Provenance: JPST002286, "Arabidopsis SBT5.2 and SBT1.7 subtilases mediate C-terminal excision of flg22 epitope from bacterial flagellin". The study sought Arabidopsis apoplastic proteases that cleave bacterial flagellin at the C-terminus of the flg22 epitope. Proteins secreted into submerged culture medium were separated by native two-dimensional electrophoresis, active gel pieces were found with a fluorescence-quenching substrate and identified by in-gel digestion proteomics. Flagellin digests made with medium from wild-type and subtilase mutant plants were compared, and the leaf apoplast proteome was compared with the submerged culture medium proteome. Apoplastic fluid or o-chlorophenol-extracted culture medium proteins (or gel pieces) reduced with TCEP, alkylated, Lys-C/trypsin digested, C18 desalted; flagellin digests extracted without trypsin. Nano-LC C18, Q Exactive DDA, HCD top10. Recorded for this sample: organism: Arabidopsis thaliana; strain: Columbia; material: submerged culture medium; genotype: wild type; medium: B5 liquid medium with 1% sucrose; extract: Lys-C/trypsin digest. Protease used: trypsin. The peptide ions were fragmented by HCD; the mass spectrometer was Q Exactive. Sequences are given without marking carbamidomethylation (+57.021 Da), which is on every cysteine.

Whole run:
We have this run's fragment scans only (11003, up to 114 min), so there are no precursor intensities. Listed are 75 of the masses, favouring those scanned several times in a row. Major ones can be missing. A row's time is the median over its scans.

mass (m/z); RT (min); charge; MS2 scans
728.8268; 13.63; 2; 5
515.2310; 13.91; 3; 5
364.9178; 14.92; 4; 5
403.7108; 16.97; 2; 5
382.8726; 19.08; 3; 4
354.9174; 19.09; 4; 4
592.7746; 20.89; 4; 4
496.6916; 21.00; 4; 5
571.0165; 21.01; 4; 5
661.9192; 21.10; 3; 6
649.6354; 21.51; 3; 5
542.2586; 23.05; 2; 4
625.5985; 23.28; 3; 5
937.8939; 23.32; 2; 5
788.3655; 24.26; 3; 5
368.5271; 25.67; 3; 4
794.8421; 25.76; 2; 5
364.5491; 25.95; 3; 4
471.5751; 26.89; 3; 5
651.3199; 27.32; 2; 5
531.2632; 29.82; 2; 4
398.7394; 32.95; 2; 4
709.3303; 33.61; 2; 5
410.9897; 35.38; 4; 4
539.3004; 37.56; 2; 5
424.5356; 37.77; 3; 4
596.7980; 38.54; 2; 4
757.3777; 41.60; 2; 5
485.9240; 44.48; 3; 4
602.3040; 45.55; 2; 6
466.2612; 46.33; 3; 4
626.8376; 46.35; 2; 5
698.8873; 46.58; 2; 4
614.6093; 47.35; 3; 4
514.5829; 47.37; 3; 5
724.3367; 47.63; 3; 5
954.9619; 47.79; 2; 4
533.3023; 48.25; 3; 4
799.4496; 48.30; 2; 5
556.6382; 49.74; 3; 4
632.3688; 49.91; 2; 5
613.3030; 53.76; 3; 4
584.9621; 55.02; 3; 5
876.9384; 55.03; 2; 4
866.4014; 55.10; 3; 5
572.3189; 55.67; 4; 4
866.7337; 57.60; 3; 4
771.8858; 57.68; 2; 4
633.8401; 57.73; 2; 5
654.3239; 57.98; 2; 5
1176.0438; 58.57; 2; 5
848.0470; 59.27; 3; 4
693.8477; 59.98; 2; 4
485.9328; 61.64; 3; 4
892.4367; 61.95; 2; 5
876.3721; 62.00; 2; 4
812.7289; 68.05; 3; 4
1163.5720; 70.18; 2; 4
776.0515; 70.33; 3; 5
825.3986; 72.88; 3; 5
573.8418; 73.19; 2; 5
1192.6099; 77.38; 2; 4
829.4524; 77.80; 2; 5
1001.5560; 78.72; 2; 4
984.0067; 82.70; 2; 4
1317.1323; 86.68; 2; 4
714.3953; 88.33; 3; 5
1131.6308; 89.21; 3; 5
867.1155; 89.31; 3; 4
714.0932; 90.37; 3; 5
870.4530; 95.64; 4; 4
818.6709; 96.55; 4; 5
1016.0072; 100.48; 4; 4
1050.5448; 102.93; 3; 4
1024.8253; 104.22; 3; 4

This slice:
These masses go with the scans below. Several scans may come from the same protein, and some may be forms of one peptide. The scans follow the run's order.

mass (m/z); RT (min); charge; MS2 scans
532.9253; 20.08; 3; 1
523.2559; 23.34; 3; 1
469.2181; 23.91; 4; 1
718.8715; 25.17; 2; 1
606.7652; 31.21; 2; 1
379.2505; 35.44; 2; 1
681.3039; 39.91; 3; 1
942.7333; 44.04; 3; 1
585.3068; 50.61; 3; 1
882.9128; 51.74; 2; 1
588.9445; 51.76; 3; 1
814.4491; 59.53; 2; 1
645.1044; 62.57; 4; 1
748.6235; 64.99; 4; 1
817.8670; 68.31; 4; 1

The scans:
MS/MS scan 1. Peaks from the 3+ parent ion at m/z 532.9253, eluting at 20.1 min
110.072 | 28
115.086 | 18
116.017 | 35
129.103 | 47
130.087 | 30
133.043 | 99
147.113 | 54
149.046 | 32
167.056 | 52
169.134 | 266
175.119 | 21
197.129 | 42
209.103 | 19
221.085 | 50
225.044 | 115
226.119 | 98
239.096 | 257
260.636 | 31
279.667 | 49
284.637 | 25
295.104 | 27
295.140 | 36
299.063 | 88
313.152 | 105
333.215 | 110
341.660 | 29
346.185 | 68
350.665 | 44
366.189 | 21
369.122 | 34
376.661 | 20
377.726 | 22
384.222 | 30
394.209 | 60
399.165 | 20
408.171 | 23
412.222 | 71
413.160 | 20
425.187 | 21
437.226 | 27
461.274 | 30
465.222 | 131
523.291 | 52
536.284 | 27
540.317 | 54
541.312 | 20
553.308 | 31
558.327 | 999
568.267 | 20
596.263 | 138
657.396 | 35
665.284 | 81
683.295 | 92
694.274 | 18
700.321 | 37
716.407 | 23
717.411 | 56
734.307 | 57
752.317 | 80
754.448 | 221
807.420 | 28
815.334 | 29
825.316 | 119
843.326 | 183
Possible identities:
1. ANAHAMSCPVPQSVK | firm, 99%
Protein: DUF3757 domain-containing protein (PSPTO_5633, Q88BW6, Pseudomonas syringae)
Interpreted peaks:
110.072 | 28 imm(H)
115.086 | 18 ?
116.017 | 35 ?
129.103 | 47 y_1-18
130.087 | 30 y_1-17
133.043 | 99 imm(C(cam))
147.113 | 54 y_1
149.046 | 32 ?
167.056 | 52 ?
169.134 | 266 internal-PV-28
175.119 | 21 ?
197.129 | 42 internal-PV
209.103 | 19 internal-AH
221.085 | 50 ?
225.044 | 115 ?
226.119 | 98 internal-PQ
239.096 | 257 ?
260.636 | 31 ?
279.667 | 49 y_5(2+)
284.637 | 25 ?
295.104 | 27 ?
295.140 | 36 internal-PQS-18
299.063 | 88 ?
313.152 | 105 internal-PQS
333.215 | 110 y_3
341.660 | 29 ?
346.185 | 68 ?
350.665 | 44 ?
366.189 | 21 ?
369.122 | 34 ?
376.661 | 20 ?
377.726 | 22 y_7(2+)
384.222 | 30 ?
394.209 | 60 ?
399.165 | 20 ?
408.171 | 23 ?
412.222 | 71 internal-VPQS
413.160 | 20 b_8-18(2+)
425.187 | 21 ?
437.226 | 27 a_5
461.274 | 30 y_4
465.222 | 131 b_5
523.291 | 52 ?
536.284 | 27 ?
540.317 | 54 y_5-18
541.312 | 20 ?
553.308 | 31 ?
558.327 | 999 y_5
568.267 | 20 a_6
596.263 | 138 b_6
657.396 | 35 y_6
665.284 | 81 b_7-18
683.295 | 92 b_7
694.274 | 18 ?
700.321 | 37 ?
716.407 | 23 ?
717.411 | 56 ?
734.307 | 57 ?
752.317 | 80 ?
754.448 | 221 y_7
807.420 | 28 ?
815.334 | 29 a_8
825.316 | 119 b_8-18
843.326 | 183 b_8

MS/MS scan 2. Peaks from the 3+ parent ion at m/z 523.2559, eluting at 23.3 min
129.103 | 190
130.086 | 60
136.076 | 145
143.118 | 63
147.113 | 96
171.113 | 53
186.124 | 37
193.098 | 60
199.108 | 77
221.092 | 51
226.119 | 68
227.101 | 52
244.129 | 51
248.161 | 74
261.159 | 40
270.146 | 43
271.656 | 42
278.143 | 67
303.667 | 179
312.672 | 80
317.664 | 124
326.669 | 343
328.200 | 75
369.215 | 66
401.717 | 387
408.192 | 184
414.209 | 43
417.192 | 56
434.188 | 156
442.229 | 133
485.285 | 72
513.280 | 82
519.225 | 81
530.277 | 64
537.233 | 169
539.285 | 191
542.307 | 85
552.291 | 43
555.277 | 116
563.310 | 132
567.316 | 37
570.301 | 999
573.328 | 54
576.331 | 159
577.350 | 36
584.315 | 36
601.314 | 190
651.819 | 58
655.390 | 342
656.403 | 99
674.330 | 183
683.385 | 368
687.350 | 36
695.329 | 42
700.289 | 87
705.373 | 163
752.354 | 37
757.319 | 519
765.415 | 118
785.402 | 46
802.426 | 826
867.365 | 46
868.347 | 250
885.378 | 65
Possible identities:
1. ERGAVGIQGYECTK | firm, 99%
Protein: DUF3757 domain-containing protein (PSPTO_5633, Q88BW6, Pseudomonas syringae)
Interpreted peaks:
129.103 | 190 y_1-18
130.086 | 60 y_1-17
136.076 | 145 imm(Y)
143.118 | 63 ?
147.113 | 96 y_1
171.113 | 53 ?
186.124 | 37 ?
193.098 | 60 ?
199.108 | 77 ?
221.092 | 51 ?
226.119 | 68 ?
227.101 | 52 ?
244.129 | 51 ?
248.161 | 74 y_2
261.159 | 40 ?
270.146 | 43 ?
271.656 | 42 ?
278.143 | 67 ?
303.667 | 179 ?
312.672 | 80 ?
317.664 | 124 ?
326.669 | 343 ?
328.200 | 75 ?
369.215 | 66 ?
401.717 | 387 ?
408.192 | 184 y_3
414.209 | 43 b_4
417.192 | 56 ?
434.188 | 156 y_7-18(2+)
442.229 | 133 ?
485.285 | 72 a_5
513.280 | 82 b_5
519.225 | 81 y_4-18
530.277 | 64 ?
537.233 | 169 y_4
539.285 | 191 ?
542.307 | 85 a_6
552.291 | 43 b_6-18
555.277 | 116 ?
563.310 | 132 ?
567.316 | 37 ?
570.301 | 999 b_6
573.328 | 54 ?
576.331 | 159 ?
577.350 | 36 ?
584.315 | 36 ?
601.314 | 190 ?
651.819 | 58 ?
655.390 | 342 a_7
656.403 | 99 ?
674.330 | 183 ?
683.385 | 368 b_7
687.350 | 36 ?
695.329 | 42 ?
700.289 | 87 ?
705.373 | 163 ?
752.354 | 37 ?
757.319 | 519 y_6
765.415 | 118 ?
785.402 | 46 ?
802.426 | 826 ?
867.365 | 46 y_7-18
868.347 | 250 y_7-17
885.378 | 65 y_7

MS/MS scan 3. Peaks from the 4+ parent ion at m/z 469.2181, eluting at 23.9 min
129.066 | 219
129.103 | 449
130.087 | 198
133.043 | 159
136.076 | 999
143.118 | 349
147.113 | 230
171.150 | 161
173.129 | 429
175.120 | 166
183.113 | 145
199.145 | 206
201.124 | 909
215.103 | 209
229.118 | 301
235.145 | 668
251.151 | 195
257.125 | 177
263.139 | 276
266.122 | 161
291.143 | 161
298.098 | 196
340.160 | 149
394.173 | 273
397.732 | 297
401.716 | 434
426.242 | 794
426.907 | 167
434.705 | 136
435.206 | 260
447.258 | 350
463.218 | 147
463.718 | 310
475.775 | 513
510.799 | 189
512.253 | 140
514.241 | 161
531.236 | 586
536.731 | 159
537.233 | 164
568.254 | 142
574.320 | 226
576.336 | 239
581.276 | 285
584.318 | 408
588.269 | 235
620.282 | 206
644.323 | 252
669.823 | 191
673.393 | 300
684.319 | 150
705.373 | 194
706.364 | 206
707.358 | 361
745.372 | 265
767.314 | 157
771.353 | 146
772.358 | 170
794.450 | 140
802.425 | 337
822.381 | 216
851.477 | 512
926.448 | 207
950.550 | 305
Possible identities:
1. NCTLHLSDSTTIHCSK | good, 90%
Protein: At1g72060 (Q6NQ47, Arabidopsis thaliana)
Interpreted peaks:
129.066 | 219 ?
129.103 | 449 y_1-18
130.087 | 198 y_1-17
133.043 | 159 imm(C(cam))
136.076 | 999 ?
143.118 | 349 ?
147.113 | 230 y_1
171.150 | 161 ?
173.129 | 429 ?
175.120 | 166 ?
183.113 | 145 ?
199.145 | 206 ?
201.124 | 909 ?
215.103 | 209 ?
229.118 | 301 ?
235.145 | 668 ?
251.151 | 195 ?
257.125 | 177 ?
263.139 | 276 ?
266.122 | 161 y_4(2+)
291.143 | 161 ?
298.098 | 196 ?
340.160 | 149 ?
394.173 | 273 y_3
397.732 | 297 ?
401.716 | 434 ?
426.242 | 794 ?
426.907 | 167 ?
434.705 | 136 ?
435.206 | 260 ?
447.258 | 350 ?
463.218 | 147 ?
463.718 | 310 ?
475.775 | 513 ?
510.799 | 189 ?
512.253 | 140 ?
514.241 | 161 ?
531.236 | 586 y_4
536.731 | 159 ?
537.233 | 164 ?
568.254 | 142 y_10(2+)
574.320 | 226 ?
576.336 | 239 ?
581.276 | 285 ?
584.318 | 408 ?
588.269 | 235 ?
620.282 | 206 ?
644.323 | 252 y_5
669.823 | 191 ?
673.393 | 300 ?
684.319 | 150 y_12-18(2+)
705.373 | 194 ?
706.364 | 206 ?
707.358 | 361 ?
745.372 | 265 y_6
767.314 | 157 ?
771.353 | 146 ?
772.358 | 170 ?
794.450 | 140 ?
802.425 | 337 ?
822.381 | 216 ?
851.477 | 512 ?
926.448 | 207 ?
950.550 | 305 ?
Probably co-isolated: AGQTVVGPIHGVSGK (3+), giving b_2 129.066, b_3 257.125, y_5 447.258, y_6 584.318, y_8 794.450, y_9 851.477, y_10 950.550

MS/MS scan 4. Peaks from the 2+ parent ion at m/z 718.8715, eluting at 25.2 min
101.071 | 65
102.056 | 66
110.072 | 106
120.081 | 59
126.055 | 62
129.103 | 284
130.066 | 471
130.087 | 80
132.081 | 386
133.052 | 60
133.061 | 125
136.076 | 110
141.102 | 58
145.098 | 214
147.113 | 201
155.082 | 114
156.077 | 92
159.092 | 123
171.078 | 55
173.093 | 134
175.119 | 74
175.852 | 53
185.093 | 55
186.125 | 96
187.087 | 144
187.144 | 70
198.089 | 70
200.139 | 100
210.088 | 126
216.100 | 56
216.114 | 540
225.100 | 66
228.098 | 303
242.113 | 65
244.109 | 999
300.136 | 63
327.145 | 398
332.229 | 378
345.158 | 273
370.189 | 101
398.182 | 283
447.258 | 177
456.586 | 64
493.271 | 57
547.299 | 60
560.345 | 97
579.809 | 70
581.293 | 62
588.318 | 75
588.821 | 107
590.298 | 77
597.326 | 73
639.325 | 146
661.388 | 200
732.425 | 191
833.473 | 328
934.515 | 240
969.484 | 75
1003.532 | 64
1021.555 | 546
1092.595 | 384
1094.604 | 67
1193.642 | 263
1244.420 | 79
Possible identities:
1. GWTASTTATIDGKK | firm, 99%
Protein: Thiohydroximate-O-sulfate sulfur/sulfate-lyase (nitrile-forming) NSP1 (NSP1, Q9SDM9, Arabidopsis thaliana)
Interpreted peaks:
101.071 | 65 ?
102.056 | 66 ?
110.072 | 106 ?
120.081 | 59 ?
126.055 | 62 ?
129.103 | 284 y_1-18
130.066 | 471 ?
130.087 | 80 y_1-17
132.081 | 386 ?
133.052 | 60 ?
133.061 | 125 ?
136.076 | 110 ?
141.102 | 58 ?
145.098 | 214 internal-TA-28
147.113 | 201 y_1
155.082 | 114 internal-TA-18
156.077 | 92 ?
159.092 | 123 imm(W)
171.078 | 55 ?
173.093 | 134 internal-TA
175.119 | 74 ?
175.852 | 53 ?
185.093 | 55 ?
186.125 | 96 internal-GK
187.087 | 144 ?
187.144 | 70 ?
198.089 | 70 ?
200.139 | 100 ?
210.088 | 126 ?
216.100 | 56 ?
216.114 | 540 a_2
225.100 | 66 ?
228.098 | 303 ?
242.113 | 65 ?
244.109 | 999 b_2
300.136 | 63 ?
327.145 | 398 b_3-18
332.229 | 378 y_3
345.158 | 273 b_3
370.189 | 101 ?
398.182 | 283 b_4-18
447.258 | 177 y_4
456.586 | 64 ?
493.271 | 57 ?
547.299 | 60 ?
560.345 | 97 y_5
579.809 | 70 ?
581.293 | 62 ?
588.318 | 75 y_12-18(2+)
588.821 | 107 y_12-17(2+)
590.298 | 77 ?
597.326 | 73 y_12(2+)
639.325 | 146 ?
661.388 | 200 y_6
732.425 | 191 y_7
833.473 | 328 y_8
934.515 | 240 y_9
969.484 | 75 ?
1003.532 | 64 y_10-18
1021.555 | 546 y_10
1092.595 | 384 y_11
1094.604 | 67 ?
1193.642 | 263 y_12
1244.420 | 79 ?

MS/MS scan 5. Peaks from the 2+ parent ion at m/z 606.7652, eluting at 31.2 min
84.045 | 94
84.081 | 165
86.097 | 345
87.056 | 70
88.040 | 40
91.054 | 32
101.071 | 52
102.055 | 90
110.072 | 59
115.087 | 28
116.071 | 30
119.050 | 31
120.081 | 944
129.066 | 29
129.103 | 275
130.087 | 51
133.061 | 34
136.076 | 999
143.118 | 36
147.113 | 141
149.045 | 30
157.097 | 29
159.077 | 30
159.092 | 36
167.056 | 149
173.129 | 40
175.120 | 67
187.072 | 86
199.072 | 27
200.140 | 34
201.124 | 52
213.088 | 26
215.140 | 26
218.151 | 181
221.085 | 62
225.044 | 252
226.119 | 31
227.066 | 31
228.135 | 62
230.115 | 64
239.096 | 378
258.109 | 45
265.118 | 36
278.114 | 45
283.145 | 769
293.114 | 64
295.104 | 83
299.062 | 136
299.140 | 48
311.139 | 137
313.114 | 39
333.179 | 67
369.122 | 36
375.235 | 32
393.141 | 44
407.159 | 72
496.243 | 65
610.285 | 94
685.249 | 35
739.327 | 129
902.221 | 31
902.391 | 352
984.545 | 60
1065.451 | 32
Possible identities:
1. FYYENYDAK | firm, 99%
Protein: Malectin-like domain-containing protein (At3g46280, A0A654FD87, Arabidopsis thaliana)
Interpreted peaks:
84.045 | 94 imm(E-18)
84.081 | 165 imm(K-17)
86.097 | 345 ?
87.056 | 70 imm(N)
88.040 | 40 imm(D)
91.054 | 32 ?
101.071 | 52 ?
102.055 | 90 imm(E)
110.072 | 59 ?
115.087 | 28 ?
116.071 | 30 ?
119.050 | 31 ?
120.081 | 944 imm(F)
129.066 | 29 ?
129.103 | 275 y_1-18
130.087 | 51 y_1-17
133.061 | 34 ?
136.076 | 999 imm(Y)
143.118 | 36 ?
147.113 | 141 y_1
149.045 | 30 ?
157.097 | 29 ?
159.077 | 30 internal-DA-28
159.092 | 36 ?
167.056 | 149 ?
173.129 | 40 ?
175.120 | 67 ?
187.072 | 86 internal-DA
199.072 | 27 ?
200.140 | 34 y_2-18
201.124 | 52 y_2-17
213.088 | 26 ?
215.140 | 26 ?
218.151 | 181 y_2
221.085 | 62 ?
225.044 | 252 ?
226.119 | 31 ?
227.066 | 31 ?
228.135 | 62 ?
230.115 | 64 ?
239.096 | 378 ?
258.109 | 45 ?
265.118 | 36 internal-YE-28
278.114 | 45 internal-NY
283.145 | 769 a_2
293.114 | 64 internal-YE
295.104 | 83 ?
299.062 | 136 ?
299.140 | 48 ?
311.139 | 137 b_2
313.114 | 39 ?
333.179 | 67 y_3
369.122 | 36 ?
375.235 | 32 ?
393.141 | 44 internal-NYD
407.159 | 72 internal-YEN
496.243 | 65 y_4
610.285 | 94 y_5
685.249 | 35 ?
739.327 | 129 y_6
902.221 | 31 ?
902.391 | 352 y_7
984.545 | 60 ?
1065.451 | 32 y_8

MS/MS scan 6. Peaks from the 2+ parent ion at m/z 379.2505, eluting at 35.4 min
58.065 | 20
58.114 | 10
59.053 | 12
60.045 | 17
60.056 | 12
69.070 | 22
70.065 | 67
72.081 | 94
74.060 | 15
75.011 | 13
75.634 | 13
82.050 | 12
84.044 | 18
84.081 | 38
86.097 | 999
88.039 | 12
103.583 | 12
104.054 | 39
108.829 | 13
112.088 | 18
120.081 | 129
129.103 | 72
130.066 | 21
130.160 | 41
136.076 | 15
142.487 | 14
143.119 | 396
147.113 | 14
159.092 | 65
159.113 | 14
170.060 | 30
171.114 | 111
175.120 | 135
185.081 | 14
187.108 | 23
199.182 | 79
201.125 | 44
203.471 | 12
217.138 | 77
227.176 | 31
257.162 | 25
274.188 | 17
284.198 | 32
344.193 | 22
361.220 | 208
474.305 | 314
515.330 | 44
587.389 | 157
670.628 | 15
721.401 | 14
Possible identities:
1. GLILSVR | fair, 80%
Protein: Clathrin heavy chain 1 (CHC1, Q0WNJ6, Arabidopsis thaliana) (or a close relative), if the peptide is right
Interpreted peaks:
58.065 | 20 ?
58.114 | 10 ?
59.053 | 12 ?
60.045 | 17 imm(S)
60.056 | 12 ?
69.070 | 22 ?
70.065 | 67 ?
72.081 | 94 imm(V)
74.060 | 15 ?
75.011 | 13 ?
75.634 | 13 ?
82.050 | 12 ?
84.044 | 18 ?
84.081 | 38 ?
86.097 | 999 imm(L/I)
88.039 | 12 ?
103.583 | 12 ?
104.054 | 39 ?
108.829 | 13 ?
112.088 | 18 imm(R-17)
120.081 | 129 ?
129.103 | 72 ?
130.066 | 21 ?
130.160 | 41 ?
136.076 | 15 ?
142.487 | 14 ?
143.119 | 396 a_2
147.113 | 14 ?
159.092 | 65 ?
159.113 | 14 internal-SV-28
170.060 | 30 ?
171.114 | 111 b_2
175.120 | 135 y_1
185.081 | 14 ?
187.108 | 23 internal-SV
199.182 | 79 internal-LI-28
201.125 | 44 internal-LS
203.471 | 12 ?
217.138 | 77 ?
227.176 | 31 internal-LI
257.162 | 25 y_2-17
274.188 | 17 y_2
284.198 | 32 b_3
344.193 | 22 y_3-17
361.220 | 208 y_3
474.305 | 314 y_4
515.330 | 44 ?
587.389 | 157 y_5
670.628 | 15 ?
721.401 | 14 ?

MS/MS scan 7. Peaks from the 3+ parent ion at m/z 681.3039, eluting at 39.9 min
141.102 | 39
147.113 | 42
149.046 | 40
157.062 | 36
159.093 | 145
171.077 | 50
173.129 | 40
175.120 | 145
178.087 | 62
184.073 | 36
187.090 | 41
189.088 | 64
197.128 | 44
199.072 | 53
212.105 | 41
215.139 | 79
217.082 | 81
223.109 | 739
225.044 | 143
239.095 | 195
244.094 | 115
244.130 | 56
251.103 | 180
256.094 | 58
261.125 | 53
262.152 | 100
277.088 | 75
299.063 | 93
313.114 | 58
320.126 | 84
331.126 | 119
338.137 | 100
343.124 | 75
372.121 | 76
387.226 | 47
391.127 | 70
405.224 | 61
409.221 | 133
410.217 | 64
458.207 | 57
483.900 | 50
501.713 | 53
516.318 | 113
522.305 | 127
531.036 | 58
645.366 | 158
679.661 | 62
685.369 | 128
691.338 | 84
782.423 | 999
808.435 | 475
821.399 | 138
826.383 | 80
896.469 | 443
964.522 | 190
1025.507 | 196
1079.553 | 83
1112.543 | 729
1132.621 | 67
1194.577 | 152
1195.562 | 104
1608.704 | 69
Possible identities:
1. GGEM[Oxidation]GDVWDDGVYENVRK | firm, 99%
Protein: Thiohydroximate-O-sulfate sulfur/sulfate-lyase (nitrile-forming) NSP1 (NSP1, Q9SDM9, Arabidopsis thaliana)
Interpreted peaks:
141.102 | 39 ?
147.113 | 42 y_1
149.046 | 40 ?
157.062 | 36 ?
159.093 | 145 imm(W)
171.077 | 50 ?
173.129 | 40 ?
175.120 | 145 ?
178.087 | 62 ?
184.073 | 36 ?
187.090 | 41 ?
189.088 | 64 ?
197.128 | 44 ?
199.072 | 53 ?
212.105 | 41 ?
215.139 | 79 ?
217.082 | 81 ?
223.109 | 739 ?
225.044 | 143 ?
239.095 | 195 ?
244.094 | 115 b_3
244.130 | 56 ?
251.103 | 180 ?
256.094 | 58 ?
261.125 | 53 ?
262.152 | 100 ?
277.088 | 75 ?
299.063 | 93 ?
313.114 | 58 ?
320.126 | 84 ?
331.126 | 119 ?
338.137 | 100 ?
343.124 | 75 ?
372.121 | 76 ?
387.226 | 47 ?
391.127 | 70 b_4
405.224 | 61 ?
409.221 | 133 ?
410.217 | 64 ?
458.207 | 57 ?
483.900 | 50 ?
501.713 | 53 ?
516.318 | 113 y_4
522.305 | 127 ?
531.036 | 58 ?
645.366 | 158 y_5
679.661 | 62 ?
685.369 | 128 ?
691.338 | 84 ?
782.423 | 999 ?
808.435 | 475 y_6
821.399 | 138 ?
826.383 | 80 y_14(2+)
896.469 | 443 ?
964.522 | 190 y_8
1025.507 | 196 ?
1079.553 | 83 y_9
1112.543 | 729 ?
1132.621 | 67 ?
1194.577 | 152 y_10
1195.562 | 104 ?
1608.704 | 69 ?

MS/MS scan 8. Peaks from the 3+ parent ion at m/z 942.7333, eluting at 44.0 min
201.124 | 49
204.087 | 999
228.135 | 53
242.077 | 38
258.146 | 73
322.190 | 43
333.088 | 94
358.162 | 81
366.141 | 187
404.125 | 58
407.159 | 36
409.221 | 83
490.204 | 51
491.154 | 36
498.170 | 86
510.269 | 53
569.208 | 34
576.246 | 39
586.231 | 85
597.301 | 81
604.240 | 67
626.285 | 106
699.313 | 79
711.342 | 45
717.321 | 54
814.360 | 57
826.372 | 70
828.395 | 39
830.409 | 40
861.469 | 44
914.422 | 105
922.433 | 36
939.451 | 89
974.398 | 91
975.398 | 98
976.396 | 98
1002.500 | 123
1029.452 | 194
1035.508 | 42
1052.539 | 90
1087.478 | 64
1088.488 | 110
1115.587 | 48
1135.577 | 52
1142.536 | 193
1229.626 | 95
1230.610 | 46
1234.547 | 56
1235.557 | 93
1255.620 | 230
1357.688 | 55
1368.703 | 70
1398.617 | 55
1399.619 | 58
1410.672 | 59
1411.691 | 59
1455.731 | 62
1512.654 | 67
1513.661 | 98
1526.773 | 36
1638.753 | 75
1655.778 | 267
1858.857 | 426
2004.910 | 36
Possible identities: no peptide assigned

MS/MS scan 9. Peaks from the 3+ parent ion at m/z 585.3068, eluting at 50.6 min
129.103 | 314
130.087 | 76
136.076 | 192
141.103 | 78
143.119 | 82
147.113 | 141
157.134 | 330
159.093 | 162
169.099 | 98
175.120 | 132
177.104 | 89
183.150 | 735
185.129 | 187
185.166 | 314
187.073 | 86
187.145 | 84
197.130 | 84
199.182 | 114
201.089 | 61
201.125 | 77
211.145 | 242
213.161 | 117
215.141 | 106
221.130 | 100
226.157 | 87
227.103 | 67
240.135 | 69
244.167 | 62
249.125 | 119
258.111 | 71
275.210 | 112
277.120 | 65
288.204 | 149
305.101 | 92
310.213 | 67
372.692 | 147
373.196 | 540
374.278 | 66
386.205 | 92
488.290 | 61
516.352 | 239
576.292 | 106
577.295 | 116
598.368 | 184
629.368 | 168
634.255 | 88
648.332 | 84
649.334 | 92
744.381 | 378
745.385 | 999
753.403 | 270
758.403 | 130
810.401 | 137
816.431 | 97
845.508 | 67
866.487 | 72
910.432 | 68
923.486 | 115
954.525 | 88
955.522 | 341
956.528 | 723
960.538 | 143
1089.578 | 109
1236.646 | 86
Possible identities:
1. LAEGFFEDDTIAAVKK | good, 90%
Protein: Endonuclease 5 (ENDO5, F4JJL3, Arabidopsis thaliana)
Interpreted peaks:
129.103 | 314 y_1-18
130.087 | 76 y_1-17
136.076 | 192 ?
141.103 | 78 ?
143.119 | 82 ?
147.113 | 141 y_1
157.134 | 330 a_2
159.093 | 162 ?
169.099 | 98 ?
175.120 | 132 ?
177.104 | 89 ?
183.150 | 735 ?
185.129 | 187 b_2
185.166 | 314 ?
187.073 | 86 ?
187.145 | 84 ?
197.130 | 84 ?
199.182 | 114 ?
201.089 | 61 ?
201.125 | 77 ?
211.145 | 242 ?
213.161 | 117 ?
215.141 | 106 ?
221.130 | 100 ?
226.157 | 87 ?
227.103 | 67 ?
240.135 | 69 ?
244.167 | 62 ?
249.125 | 119 ?
258.111 | 71 ?
275.210 | 112 y_2
277.120 | 65 ?
288.204 | 149 ?
305.101 | 92 ?
310.213 | 67 ?
372.692 | 147 ?
373.196 | 540 ?
374.278 | 66 y_3
386.205 | 92 ?
488.290 | 61 ?
516.352 | 239 y_5
576.292 | 106 ?
577.295 | 116 ?
598.368 | 184 ?
629.368 | 168 ?
634.255 | 88 ?
648.332 | 84 ?
649.334 | 92 ?
744.381 | 378 ?
745.385 | 999 ?
753.403 | 270 ?
758.403 | 130 ?
810.401 | 137 ?
816.431 | 97 ?
845.508 | 67 y_8
866.487 | 72 ?
910.432 | 68 ?
923.486 | 115 ?
954.525 | 88 ?
955.522 | 341 ?
956.528 | 723 ?
960.538 | 143 y_9
1089.578 | 109 y_10
1236.646 | 86 y_11
Probably co-isolated: VIPIPAAWSGR (2+), giving y_1 175.120, b_2 213.161, b_3 310.213, y_5 576.292, y_7 744.381, y_9 954.525

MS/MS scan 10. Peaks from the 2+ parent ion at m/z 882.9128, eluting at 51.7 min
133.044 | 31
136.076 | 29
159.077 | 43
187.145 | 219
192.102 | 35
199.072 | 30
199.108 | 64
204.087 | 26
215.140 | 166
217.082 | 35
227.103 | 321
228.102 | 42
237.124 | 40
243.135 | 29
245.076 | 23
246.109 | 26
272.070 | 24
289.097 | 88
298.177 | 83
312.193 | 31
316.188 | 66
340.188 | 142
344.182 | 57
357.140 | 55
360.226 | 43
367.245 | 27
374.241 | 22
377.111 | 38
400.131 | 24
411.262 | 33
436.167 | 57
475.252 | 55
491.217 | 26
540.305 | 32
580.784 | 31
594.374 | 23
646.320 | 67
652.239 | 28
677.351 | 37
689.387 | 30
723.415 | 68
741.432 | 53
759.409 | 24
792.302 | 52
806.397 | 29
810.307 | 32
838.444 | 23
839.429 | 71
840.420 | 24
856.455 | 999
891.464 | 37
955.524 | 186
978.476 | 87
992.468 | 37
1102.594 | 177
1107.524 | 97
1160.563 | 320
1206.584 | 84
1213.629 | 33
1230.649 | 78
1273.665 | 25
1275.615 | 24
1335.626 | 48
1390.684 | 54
Possible identities:
1. SASECQFVPLRLNED | firm, 99%
Protein: DUF3757 domain-containing protein (PSPTO_5633, Q88BW6, Pseudomonas syringae)
Interpreted peaks:
133.044 | 31 imm(C(cam))
136.076 | 29 ?
159.077 | 43 b_2
187.145 | 219 ?
192.102 | 35 ?
199.072 | 30 internal-SE-18
199.108 | 64 ?
204.087 | 26 ?
215.140 | 166 ?
217.082 | 35 internal-SE
227.103 | 321 ?
228.102 | 42 ?
237.124 | 40 ?
243.135 | 29 ?
245.076 | 23 y_2-18
246.109 | 26 b_3
272.070 | 24 ?
289.097 | 88 internal-CQ
298.177 | 83 ?
312.193 | 31 ?
316.188 | 66 ?
340.188 | 142 ?
344.182 | 57 ?
357.140 | 55 b_4-18
360.226 | 43 ?
367.245 | 27 internal-PLR
374.241 | 22 ?
377.111 | 38 internal-SEC
400.131 | 24 ?
411.262 | 33 ?
436.167 | 57 internal-CQF
475.252 | 55 ?
491.217 | 26 ?
540.305 | 32 ?
580.784 | 31 ?
594.374 | 23 internal-PLRLN
646.320 | 67 y_5
652.239 | 28 ?
677.351 | 37 ?
689.387 | 30 ?
723.415 | 68 internal-PLRLNE
741.432 | 53 ?
759.409 | 24 y_6
792.302 | 52 b_7-18
806.397 | 29 ?
810.307 | 32 b_7
838.444 | 23 y_7-18
839.429 | 71 y_7-17
840.420 | 24 ?
856.455 | 999 y_7
891.464 | 37 ?
955.524 | 186 y_8
978.476 | 87 ?
992.468 | 37 ?
1102.594 | 177 y_9
1107.524 | 97 ?
1160.563 | 320 ?
1206.584 | 84 ?
1213.629 | 33 y_10-17
1230.649 | 78 y_10
1273.665 | 25 ?
1275.615 | 24 b_11
1335.626 | 48 ?
1390.684 | 54 y_11

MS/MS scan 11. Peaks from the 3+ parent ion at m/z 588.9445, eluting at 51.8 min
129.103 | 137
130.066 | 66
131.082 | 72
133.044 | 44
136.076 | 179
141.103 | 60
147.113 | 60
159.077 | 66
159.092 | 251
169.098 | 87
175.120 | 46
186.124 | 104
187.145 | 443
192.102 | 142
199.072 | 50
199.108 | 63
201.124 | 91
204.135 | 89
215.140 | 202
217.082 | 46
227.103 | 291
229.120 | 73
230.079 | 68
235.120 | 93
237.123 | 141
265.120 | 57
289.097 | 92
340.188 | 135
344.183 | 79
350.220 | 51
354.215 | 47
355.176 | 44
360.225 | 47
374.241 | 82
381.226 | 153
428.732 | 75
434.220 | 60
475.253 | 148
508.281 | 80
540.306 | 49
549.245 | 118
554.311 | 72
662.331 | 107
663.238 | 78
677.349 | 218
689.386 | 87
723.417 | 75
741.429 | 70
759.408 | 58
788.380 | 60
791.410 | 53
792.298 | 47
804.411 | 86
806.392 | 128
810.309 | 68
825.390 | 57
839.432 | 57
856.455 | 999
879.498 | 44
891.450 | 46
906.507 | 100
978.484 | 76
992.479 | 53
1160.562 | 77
The same neutral mass as scan 10, in a different charge state and at about the same time. The peaks in common include that scan's b_2, b_7, y_6 and y_7.
Possible identities:
1. SASECQFVPLRLNED | good, 90%
Protein: DUF3757 domain-containing protein (PSPTO_5633, Q88BW6, Pseudomonas syringae)
Interpreted peaks:
129.103 | 137 ?
130.066 | 66 ?
131.082 | 72 a_2
133.044 | 44 imm(C(cam))
136.076 | 179 ?
141.103 | 60 ?
147.113 | 60 ?
159.077 | 66 b_2
159.092 | 251 ?
169.098 | 87 ?
175.120 | 46 ?
186.124 | 104 ?
187.145 | 443 ?
192.102 | 142 ?
199.072 | 50 ?
199.108 | 63 ?
201.124 | 91 ?
204.135 | 89 ?
215.140 | 202 ?
217.082 | 46 ?
227.103 | 291 ?
229.120 | 73 ?
230.079 | 68 ?
235.120 | 93 ?
237.123 | 141 ?
265.120 | 57 ?
289.097 | 92 ?
340.188 | 135 ?
344.183 | 79 ?
350.220 | 51 ?
354.215 | 47 ?
355.176 | 44 ?
360.225 | 47 ?
374.241 | 82 ?
381.226 | 153 ?
428.732 | 75 y_7(2+)
434.220 | 60 ?
475.253 | 148 ?
508.281 | 80 ?
540.306 | 49 ?
549.245 | 118 ?
554.311 | 72 ?
662.331 | 107 ?
663.238 | 78 b_6
677.349 | 218 ?
689.386 | 87 ?
723.417 | 75 internal-PLRLNE
741.429 | 70 ?
759.408 | 58 y_6
788.380 | 60 ?
791.410 | 53 ?
792.298 | 47 b_7-18
804.411 | 86 ?
806.392 | 128 ?
810.309 | 68 b_7
825.390 | 57 ?
839.432 | 57 y_7-17
856.455 | 999 y_7
879.498 | 44 ?
891.450 | 46 ?
906.507 | 100 ?
978.484 | 76 ?
992.479 | 53 ?
1160.562 | 77 ?
Probably co-isolated: YTPEIPAWESSEGLGK (3+), giving y_1 147.113, y_2 204.135, b_2 265.120, y_4 374.241, y_7 677.349, y_8 806.392, y_11 1160.562

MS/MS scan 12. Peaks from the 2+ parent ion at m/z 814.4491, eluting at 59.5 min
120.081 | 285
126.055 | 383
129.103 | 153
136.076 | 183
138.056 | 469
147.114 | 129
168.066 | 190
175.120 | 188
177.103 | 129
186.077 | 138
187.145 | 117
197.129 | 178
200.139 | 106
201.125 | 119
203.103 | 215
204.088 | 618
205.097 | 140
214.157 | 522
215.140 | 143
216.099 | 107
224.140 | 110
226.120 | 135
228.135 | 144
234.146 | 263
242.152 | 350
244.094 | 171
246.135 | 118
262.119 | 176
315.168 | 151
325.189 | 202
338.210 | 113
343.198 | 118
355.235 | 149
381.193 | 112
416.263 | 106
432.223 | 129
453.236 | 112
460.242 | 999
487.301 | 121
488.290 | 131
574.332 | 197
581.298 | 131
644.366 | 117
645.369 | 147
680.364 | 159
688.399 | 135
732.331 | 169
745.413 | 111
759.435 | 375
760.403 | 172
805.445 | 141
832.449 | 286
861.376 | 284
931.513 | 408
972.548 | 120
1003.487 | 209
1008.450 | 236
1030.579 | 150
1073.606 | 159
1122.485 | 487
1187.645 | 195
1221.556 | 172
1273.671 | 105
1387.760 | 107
Possible identities:
1. QLIDQVVSTALPESK | firm, 99%
Protein: Clathrin heavy chain 1 (CHC1, Q0WNJ6, Arabidopsis thaliana) (or a close relative)
Interpreted peaks:
120.081 | 285 ?
126.055 | 383 ?
129.103 | 153 y_1-18
136.076 | 183 ?
138.056 | 469 ?
147.114 | 129 y_1
168.066 | 190 ?
175.120 | 188 ?
177.103 | 129 ?
186.077 | 138 ?
187.145 | 117 ?
197.129 | 178 ?
200.139 | 106 ?
201.125 | 119 ?
203.103 | 215 ?
204.088 | 618 ?
205.097 | 140 ?
214.157 | 522 a_2
215.140 | 143 ?
216.099 | 107 ?
224.140 | 110 b_2-18
226.120 | 135 ?
228.135 | 144 ?
234.146 | 263 y_2
242.152 | 350 b_2
244.094 | 171 ?
246.135 | 118 ?
262.119 | 176 ?
315.168 | 151 ?
325.189 | 202 ?
338.210 | 113 b_3-17
343.198 | 118 ?
355.235 | 149 b_3
381.193 | 112 ?
416.263 | 106 ?
432.223 | 129 ?
453.236 | 112 b_4-17
460.242 | 999 y_4
487.301 | 121 ?
488.290 | 131 ?
574.332 | 197 ?
581.298 | 131 b_5-17
644.366 | 117 y_6
645.369 | 147 ?
680.364 | 159 b_6-17
688.399 | 135 ?
732.331 | 169 ?
745.413 | 111 y_7
759.435 | 375 ?
760.403 | 172 ?
805.445 | 141 parent-18(2+)
832.449 | 286 y_8
861.376 | 284 ?
931.513 | 408 y_9
972.548 | 120 ?
1003.487 | 209 ?
1008.450 | 236 ?
1030.579 | 150 y_10
1073.606 | 159 ?
1122.485 | 487 ?
1187.645 | 195 ?
1221.556 | 172 ?
1273.671 | 105 y_12
1387.760 | 107 ?
Probably co-isolated: GFGFVNFENADDAAR (2+), giving y_1 175.120, b_2 205.097, b_3 262.119, y_4 432.223, y_7 732.331, y_8 861.376, y_9 1008.450, y_10 1122.485, y_11 1221.556

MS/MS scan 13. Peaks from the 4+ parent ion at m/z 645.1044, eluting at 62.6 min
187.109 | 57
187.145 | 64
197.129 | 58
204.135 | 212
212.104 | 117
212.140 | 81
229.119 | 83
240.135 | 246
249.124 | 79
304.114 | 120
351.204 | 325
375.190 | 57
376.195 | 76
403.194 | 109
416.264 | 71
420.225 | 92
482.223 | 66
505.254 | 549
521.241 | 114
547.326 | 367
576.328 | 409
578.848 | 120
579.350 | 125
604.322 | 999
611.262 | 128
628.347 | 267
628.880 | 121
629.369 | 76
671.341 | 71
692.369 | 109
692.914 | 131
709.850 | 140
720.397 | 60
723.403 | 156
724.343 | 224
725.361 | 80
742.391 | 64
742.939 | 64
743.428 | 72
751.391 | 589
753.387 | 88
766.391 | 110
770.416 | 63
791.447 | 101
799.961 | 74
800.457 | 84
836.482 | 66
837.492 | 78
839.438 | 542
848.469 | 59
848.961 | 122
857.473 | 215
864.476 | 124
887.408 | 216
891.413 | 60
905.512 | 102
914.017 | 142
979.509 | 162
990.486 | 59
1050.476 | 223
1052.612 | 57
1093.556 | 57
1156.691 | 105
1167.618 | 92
Possible identities:
1. RSFNVFLDNTQVGSRPIVPVFGK | firm, 99%
Protein: Malectin-like domain-containing protein (At3g46280, A0A654FD87, Arabidopsis thaliana)
Interpreted peaks:
187.109 | 57 y_2-17
187.145 | 64 ?
197.129 | 58 internal-VP
204.135 | 212 y_2
212.104 | 117 ?
212.140 | 81 ?
229.119 | 83 internal-LD
240.135 | 246 ?
249.124 | 79 ?
304.114 | 120 ?
351.204 | 325 y_3
375.190 | 57 ?
376.195 | 76 b_6(2+)
403.194 | 109 ?
416.264 | 71 ?
420.225 | 92 ?
482.223 | 66 ?
505.254 | 549 b_4
521.241 | 114 ?
547.326 | 367 y_5
576.328 | 409 a_5
578.848 | 120 y_11(2+)
579.350 | 125 y_11(2+) M+1
604.322 | 999 b_5
611.262 | 128 ?
628.347 | 267 ?
628.880 | 121 ?
629.369 | 76 y_6-17
671.341 | 71 ?
692.369 | 109 ?
692.914 | 131 ?
709.850 | 140 ?
720.397 | 60 ?
723.403 | 156 ?
724.343 | 224 ?
725.361 | 80 ?
742.391 | 64 ?
742.939 | 64 y_14(2+)
743.428 | 72 ?
751.391 | 589 b_6
753.387 | 88 ?
766.391 | 110 ?
770.416 | 63 ?
791.447 | 101 y_15-17(2+)
799.961 | 74 y_15(2+)
800.457 | 84 y_15(2+) M+1
836.482 | 66 a_7
837.492 | 78 ?
839.438 | 542 ?
848.469 | 59 y_16-18(2+)
848.961 | 122 y_16-17(2+)
857.473 | 215 y_16(2+)
864.476 | 124 b_7
887.408 | 216 ?
891.413 | 60 ?
905.512 | 102 y_17-17(2+)
914.017 | 142 y_17(2+)
979.509 | 162 b_8
990.486 | 59 ?
1050.476 | 223 ?
1052.612 | 57 ?
1093.556 | 57 b_9
1156.691 | 105 y_11
1167.618 | 92 ?

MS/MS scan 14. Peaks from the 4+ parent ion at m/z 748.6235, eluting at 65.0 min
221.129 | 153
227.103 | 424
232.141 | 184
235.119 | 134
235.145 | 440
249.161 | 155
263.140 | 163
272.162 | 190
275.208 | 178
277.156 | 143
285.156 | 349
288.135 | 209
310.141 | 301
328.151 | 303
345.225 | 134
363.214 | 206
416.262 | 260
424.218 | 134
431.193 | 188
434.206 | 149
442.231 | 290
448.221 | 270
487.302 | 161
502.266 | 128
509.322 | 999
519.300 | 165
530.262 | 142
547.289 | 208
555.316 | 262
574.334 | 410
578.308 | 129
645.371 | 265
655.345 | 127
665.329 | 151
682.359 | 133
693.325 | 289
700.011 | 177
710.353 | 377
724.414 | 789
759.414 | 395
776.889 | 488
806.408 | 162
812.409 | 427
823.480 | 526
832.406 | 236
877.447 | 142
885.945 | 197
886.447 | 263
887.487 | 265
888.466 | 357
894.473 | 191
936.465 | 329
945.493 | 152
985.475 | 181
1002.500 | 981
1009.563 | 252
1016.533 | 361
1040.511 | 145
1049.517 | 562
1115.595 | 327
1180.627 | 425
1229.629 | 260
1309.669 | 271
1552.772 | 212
Possible identities:
1. YVNGIYIAPETFAGWEGNWVSQPHKK | firm, 99%
Protein: DUF3757 domain-containing protein (PSPTO_5633, Q88BW6, Pseudomonas syringae)
Interpreted peaks:
221.129 | 153 ?
227.103 | 424 internal-PE
232.141 | 184 ?
235.119 | 134 internal-PH
235.145 | 440 a_2
249.161 | 155 internal-IY-28
263.140 | 163 b_2
272.162 | 190 ?
275.208 | 178 y_2
277.156 | 143 internal-IY
285.156 | 349 internal-NGI
288.135 | 209 ?
310.141 | 301 internal-PET-18
328.151 | 303 internal-PET
345.225 | 134 ?
363.214 | 206 internal-PHK
416.262 | 260 ?
424.218 | 134 ?
431.193 | 188 ?
434.206 | 149 b_4
442.231 | 290 ?
448.221 | 270 internal-NGIY
487.302 | 161 ?
502.266 | 128 ?
509.322 | 999 y_4
519.300 | 165 ?
530.262 | 142 b_5-17
547.289 | 208 b_5
555.316 | 262 ?
574.334 | 410 ?
578.308 | 129 ?
645.371 | 265 ?
655.345 | 127 ?
665.329 | 151 ?
682.359 | 133 a_6
693.325 | 289 b_6-17
700.011 | 177 y_18(3+)
710.353 | 377 b_6
724.414 | 789 y_6
759.414 | 395 ?
776.889 | 488 y_13(2+)
806.408 | 162 b_7-17
812.409 | 427 y_14(2+)
823.480 | 526 y_7
832.406 | 236 ?
877.447 | 142 b_8-17
885.945 | 197 y_15(2+)
886.447 | 263 y_15(2+) M+1
887.487 | 265 ?
888.466 | 357 ?
894.473 | 191 b_8
936.465 | 329 y_16(2+)
945.493 | 152 ?
985.475 | 181 ?
1002.500 | 981 ?
1009.563 | 252 y_8
1016.533 | 361 ?
1040.511 | 145 y_18-18(2+)
1049.517 | 562 y_18(2+)
1115.595 | 327 ?
1180.627 | 425 y_10
1229.629 | 260 ?
1309.669 | 271 y_11
1552.772 | 212 y_13

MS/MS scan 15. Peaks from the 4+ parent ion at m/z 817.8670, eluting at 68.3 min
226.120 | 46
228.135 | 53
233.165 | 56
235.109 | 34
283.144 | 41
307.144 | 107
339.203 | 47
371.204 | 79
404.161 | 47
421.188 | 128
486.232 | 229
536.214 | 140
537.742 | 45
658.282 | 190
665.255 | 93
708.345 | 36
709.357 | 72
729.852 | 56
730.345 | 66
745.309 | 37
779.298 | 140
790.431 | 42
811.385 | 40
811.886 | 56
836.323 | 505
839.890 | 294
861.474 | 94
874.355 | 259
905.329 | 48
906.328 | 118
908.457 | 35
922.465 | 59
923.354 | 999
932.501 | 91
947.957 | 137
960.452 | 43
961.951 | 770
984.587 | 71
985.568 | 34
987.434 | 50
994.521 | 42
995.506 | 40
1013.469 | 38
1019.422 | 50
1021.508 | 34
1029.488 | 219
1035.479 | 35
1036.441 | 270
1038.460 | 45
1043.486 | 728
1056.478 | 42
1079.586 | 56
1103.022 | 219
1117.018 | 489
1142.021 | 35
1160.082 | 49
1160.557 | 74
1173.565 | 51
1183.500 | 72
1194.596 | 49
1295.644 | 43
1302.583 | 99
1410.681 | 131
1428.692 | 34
Possible identities:
1. RVDDGDSEISLDRYGPFYFISGNEDNCK | firm, 99%
Protein: Early nodulin-like protein 2 (ENODL2, Q9T076, Arabidopsis thaliana)
Interpreted peaks:
226.120 | 46 ?
228.135 | 53 ?
233.165 | 56 ?
235.109 | 34 b_4-17(2+)
283.144 | 41 ?
307.144 | 107 y_2
339.203 | 47 ?
371.204 | 79 b_3
404.161 | 47 y_3-17
421.188 | 128 y_3
486.232 | 229 b_4
536.214 | 140 y_4
537.742 | 45 b_10(2+)
658.282 | 190 b_6
665.255 | 93 y_5
708.345 | 36 ?
709.357 | 72 ?
729.852 | 56 b_13(2+)
730.345 | 66 ?
745.309 | 37 b_7
779.298 | 140 y_6
790.431 | 42 ?
811.385 | 40 b_14(2+)
811.886 | 56 b_14(2+) M+1
836.323 | 505 y_7
839.890 | 294 b_15(2+)
861.474 | 94 ?
874.355 | 259 b_8
905.329 | 48 ?
906.328 | 118 y_8-17
908.457 | 35 ?
922.465 | 59 ?
923.354 | 999 y_8
932.501 | 91 ?
947.957 | 137 ?
960.452 | 43 ?
961.951 | 770 b_17(2+)
984.587 | 71 ?
985.568 | 34 ?
987.434 | 50 b_9
994.521 | 42 ?
995.506 | 40 ?
1013.469 | 38 ?
1019.422 | 50 y_9-17
1021.508 | 34 ?
1029.488 | 219 ?
1035.479 | 35 ?
1036.441 | 270 y_9
1038.460 | 45 ?
1043.486 | 728 b_18(2+)
1056.478 | 42 ?
1079.586 | 56 ?
1103.022 | 219 ?
1117.018 | 489 b_19(2+)
1142.021 | 35 ?
1160.082 | 49 ?
1160.557 | 74 ?
1173.565 | 51 b_20(2+)
1183.500 | 72 y_10
1194.596 | 49 ?
1295.644 | 43 ?
1302.583 | 99 b_12
1410.681 | 131 ?
1428.692 | 34 ?

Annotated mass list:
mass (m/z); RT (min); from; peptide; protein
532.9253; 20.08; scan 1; ANAHAMSCPVPQSVK; DUF3757 domain-containing protein (Q88BW6)
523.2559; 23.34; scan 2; ERGAVGIQGYECTK; DUF3757 domain-containing protein (Q88BW6)
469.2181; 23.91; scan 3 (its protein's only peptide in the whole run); NCTLHLSDSTTIHCSK; At1g72060 (Q6NQ47) (rests on one peptide)
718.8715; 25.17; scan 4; GWTASTTATIDGKK; NSP1
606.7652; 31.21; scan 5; FYYENYDAK; Malectin-like domain-containing protein (A0A654FD87)
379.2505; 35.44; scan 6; GLILSVR (uncertain); CHC1 (or a close relative), if the peptide is right
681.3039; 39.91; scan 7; GGEM[Oxidation]GDVWDDGVYENVRK; NSP1
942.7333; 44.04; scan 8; unlabelled; -
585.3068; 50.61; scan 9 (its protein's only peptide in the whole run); LAEGFFEDDTIAAVKK; ENDO5 (rests on one peptide)
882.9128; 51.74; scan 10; SASECQFVPLRLNED; DUF3757 domain-containing protein (Q88BW6)
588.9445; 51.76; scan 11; SASECQFVPLRLNED; DUF3757 domain-containing protein (Q88BW6)
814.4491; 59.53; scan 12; QLIDQVVSTALPESK; CHC1 (or a close relative)
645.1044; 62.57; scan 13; RSFNVFLDNTQVGSRPIVPVFGK; Malectin-like domain-containing protein (A0A654FD87)
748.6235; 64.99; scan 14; YVNGIYIAPETFAGWEGNWVSQPHKK; DUF3757 domain-containing protein (Q88BW6)
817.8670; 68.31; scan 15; RVDDGDSEISLDRYGPFYFISGNEDNCK; ENODL2

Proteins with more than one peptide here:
- Scans 1, 2, 10, 11 and 14: 4 peptides of DUF3757 domain-containing protein (PSPTO_5633, Q88BW6, Pseudomonas syringae). These scans cover residues 23-63 and 129-157 of its 157 residues.
- Scans 4 and 7: 2 peptides of Thiohydroximate-O-sulfate sulfur/sulfate-lyase (nitrile-forming) NSP1 (NSP1, Q9SDM9, Arabidopsis thaliana). These scans cover residues 9-26 and 431-444 of its 470 residues.
- Scans 5 and 13: 2 peptides of Malectin-like domain-containing protein (At3g46280, A0A654FD87, Arabidopsis thaliana). These scans cover residues 97-105 and 287-309 of its 471 residues.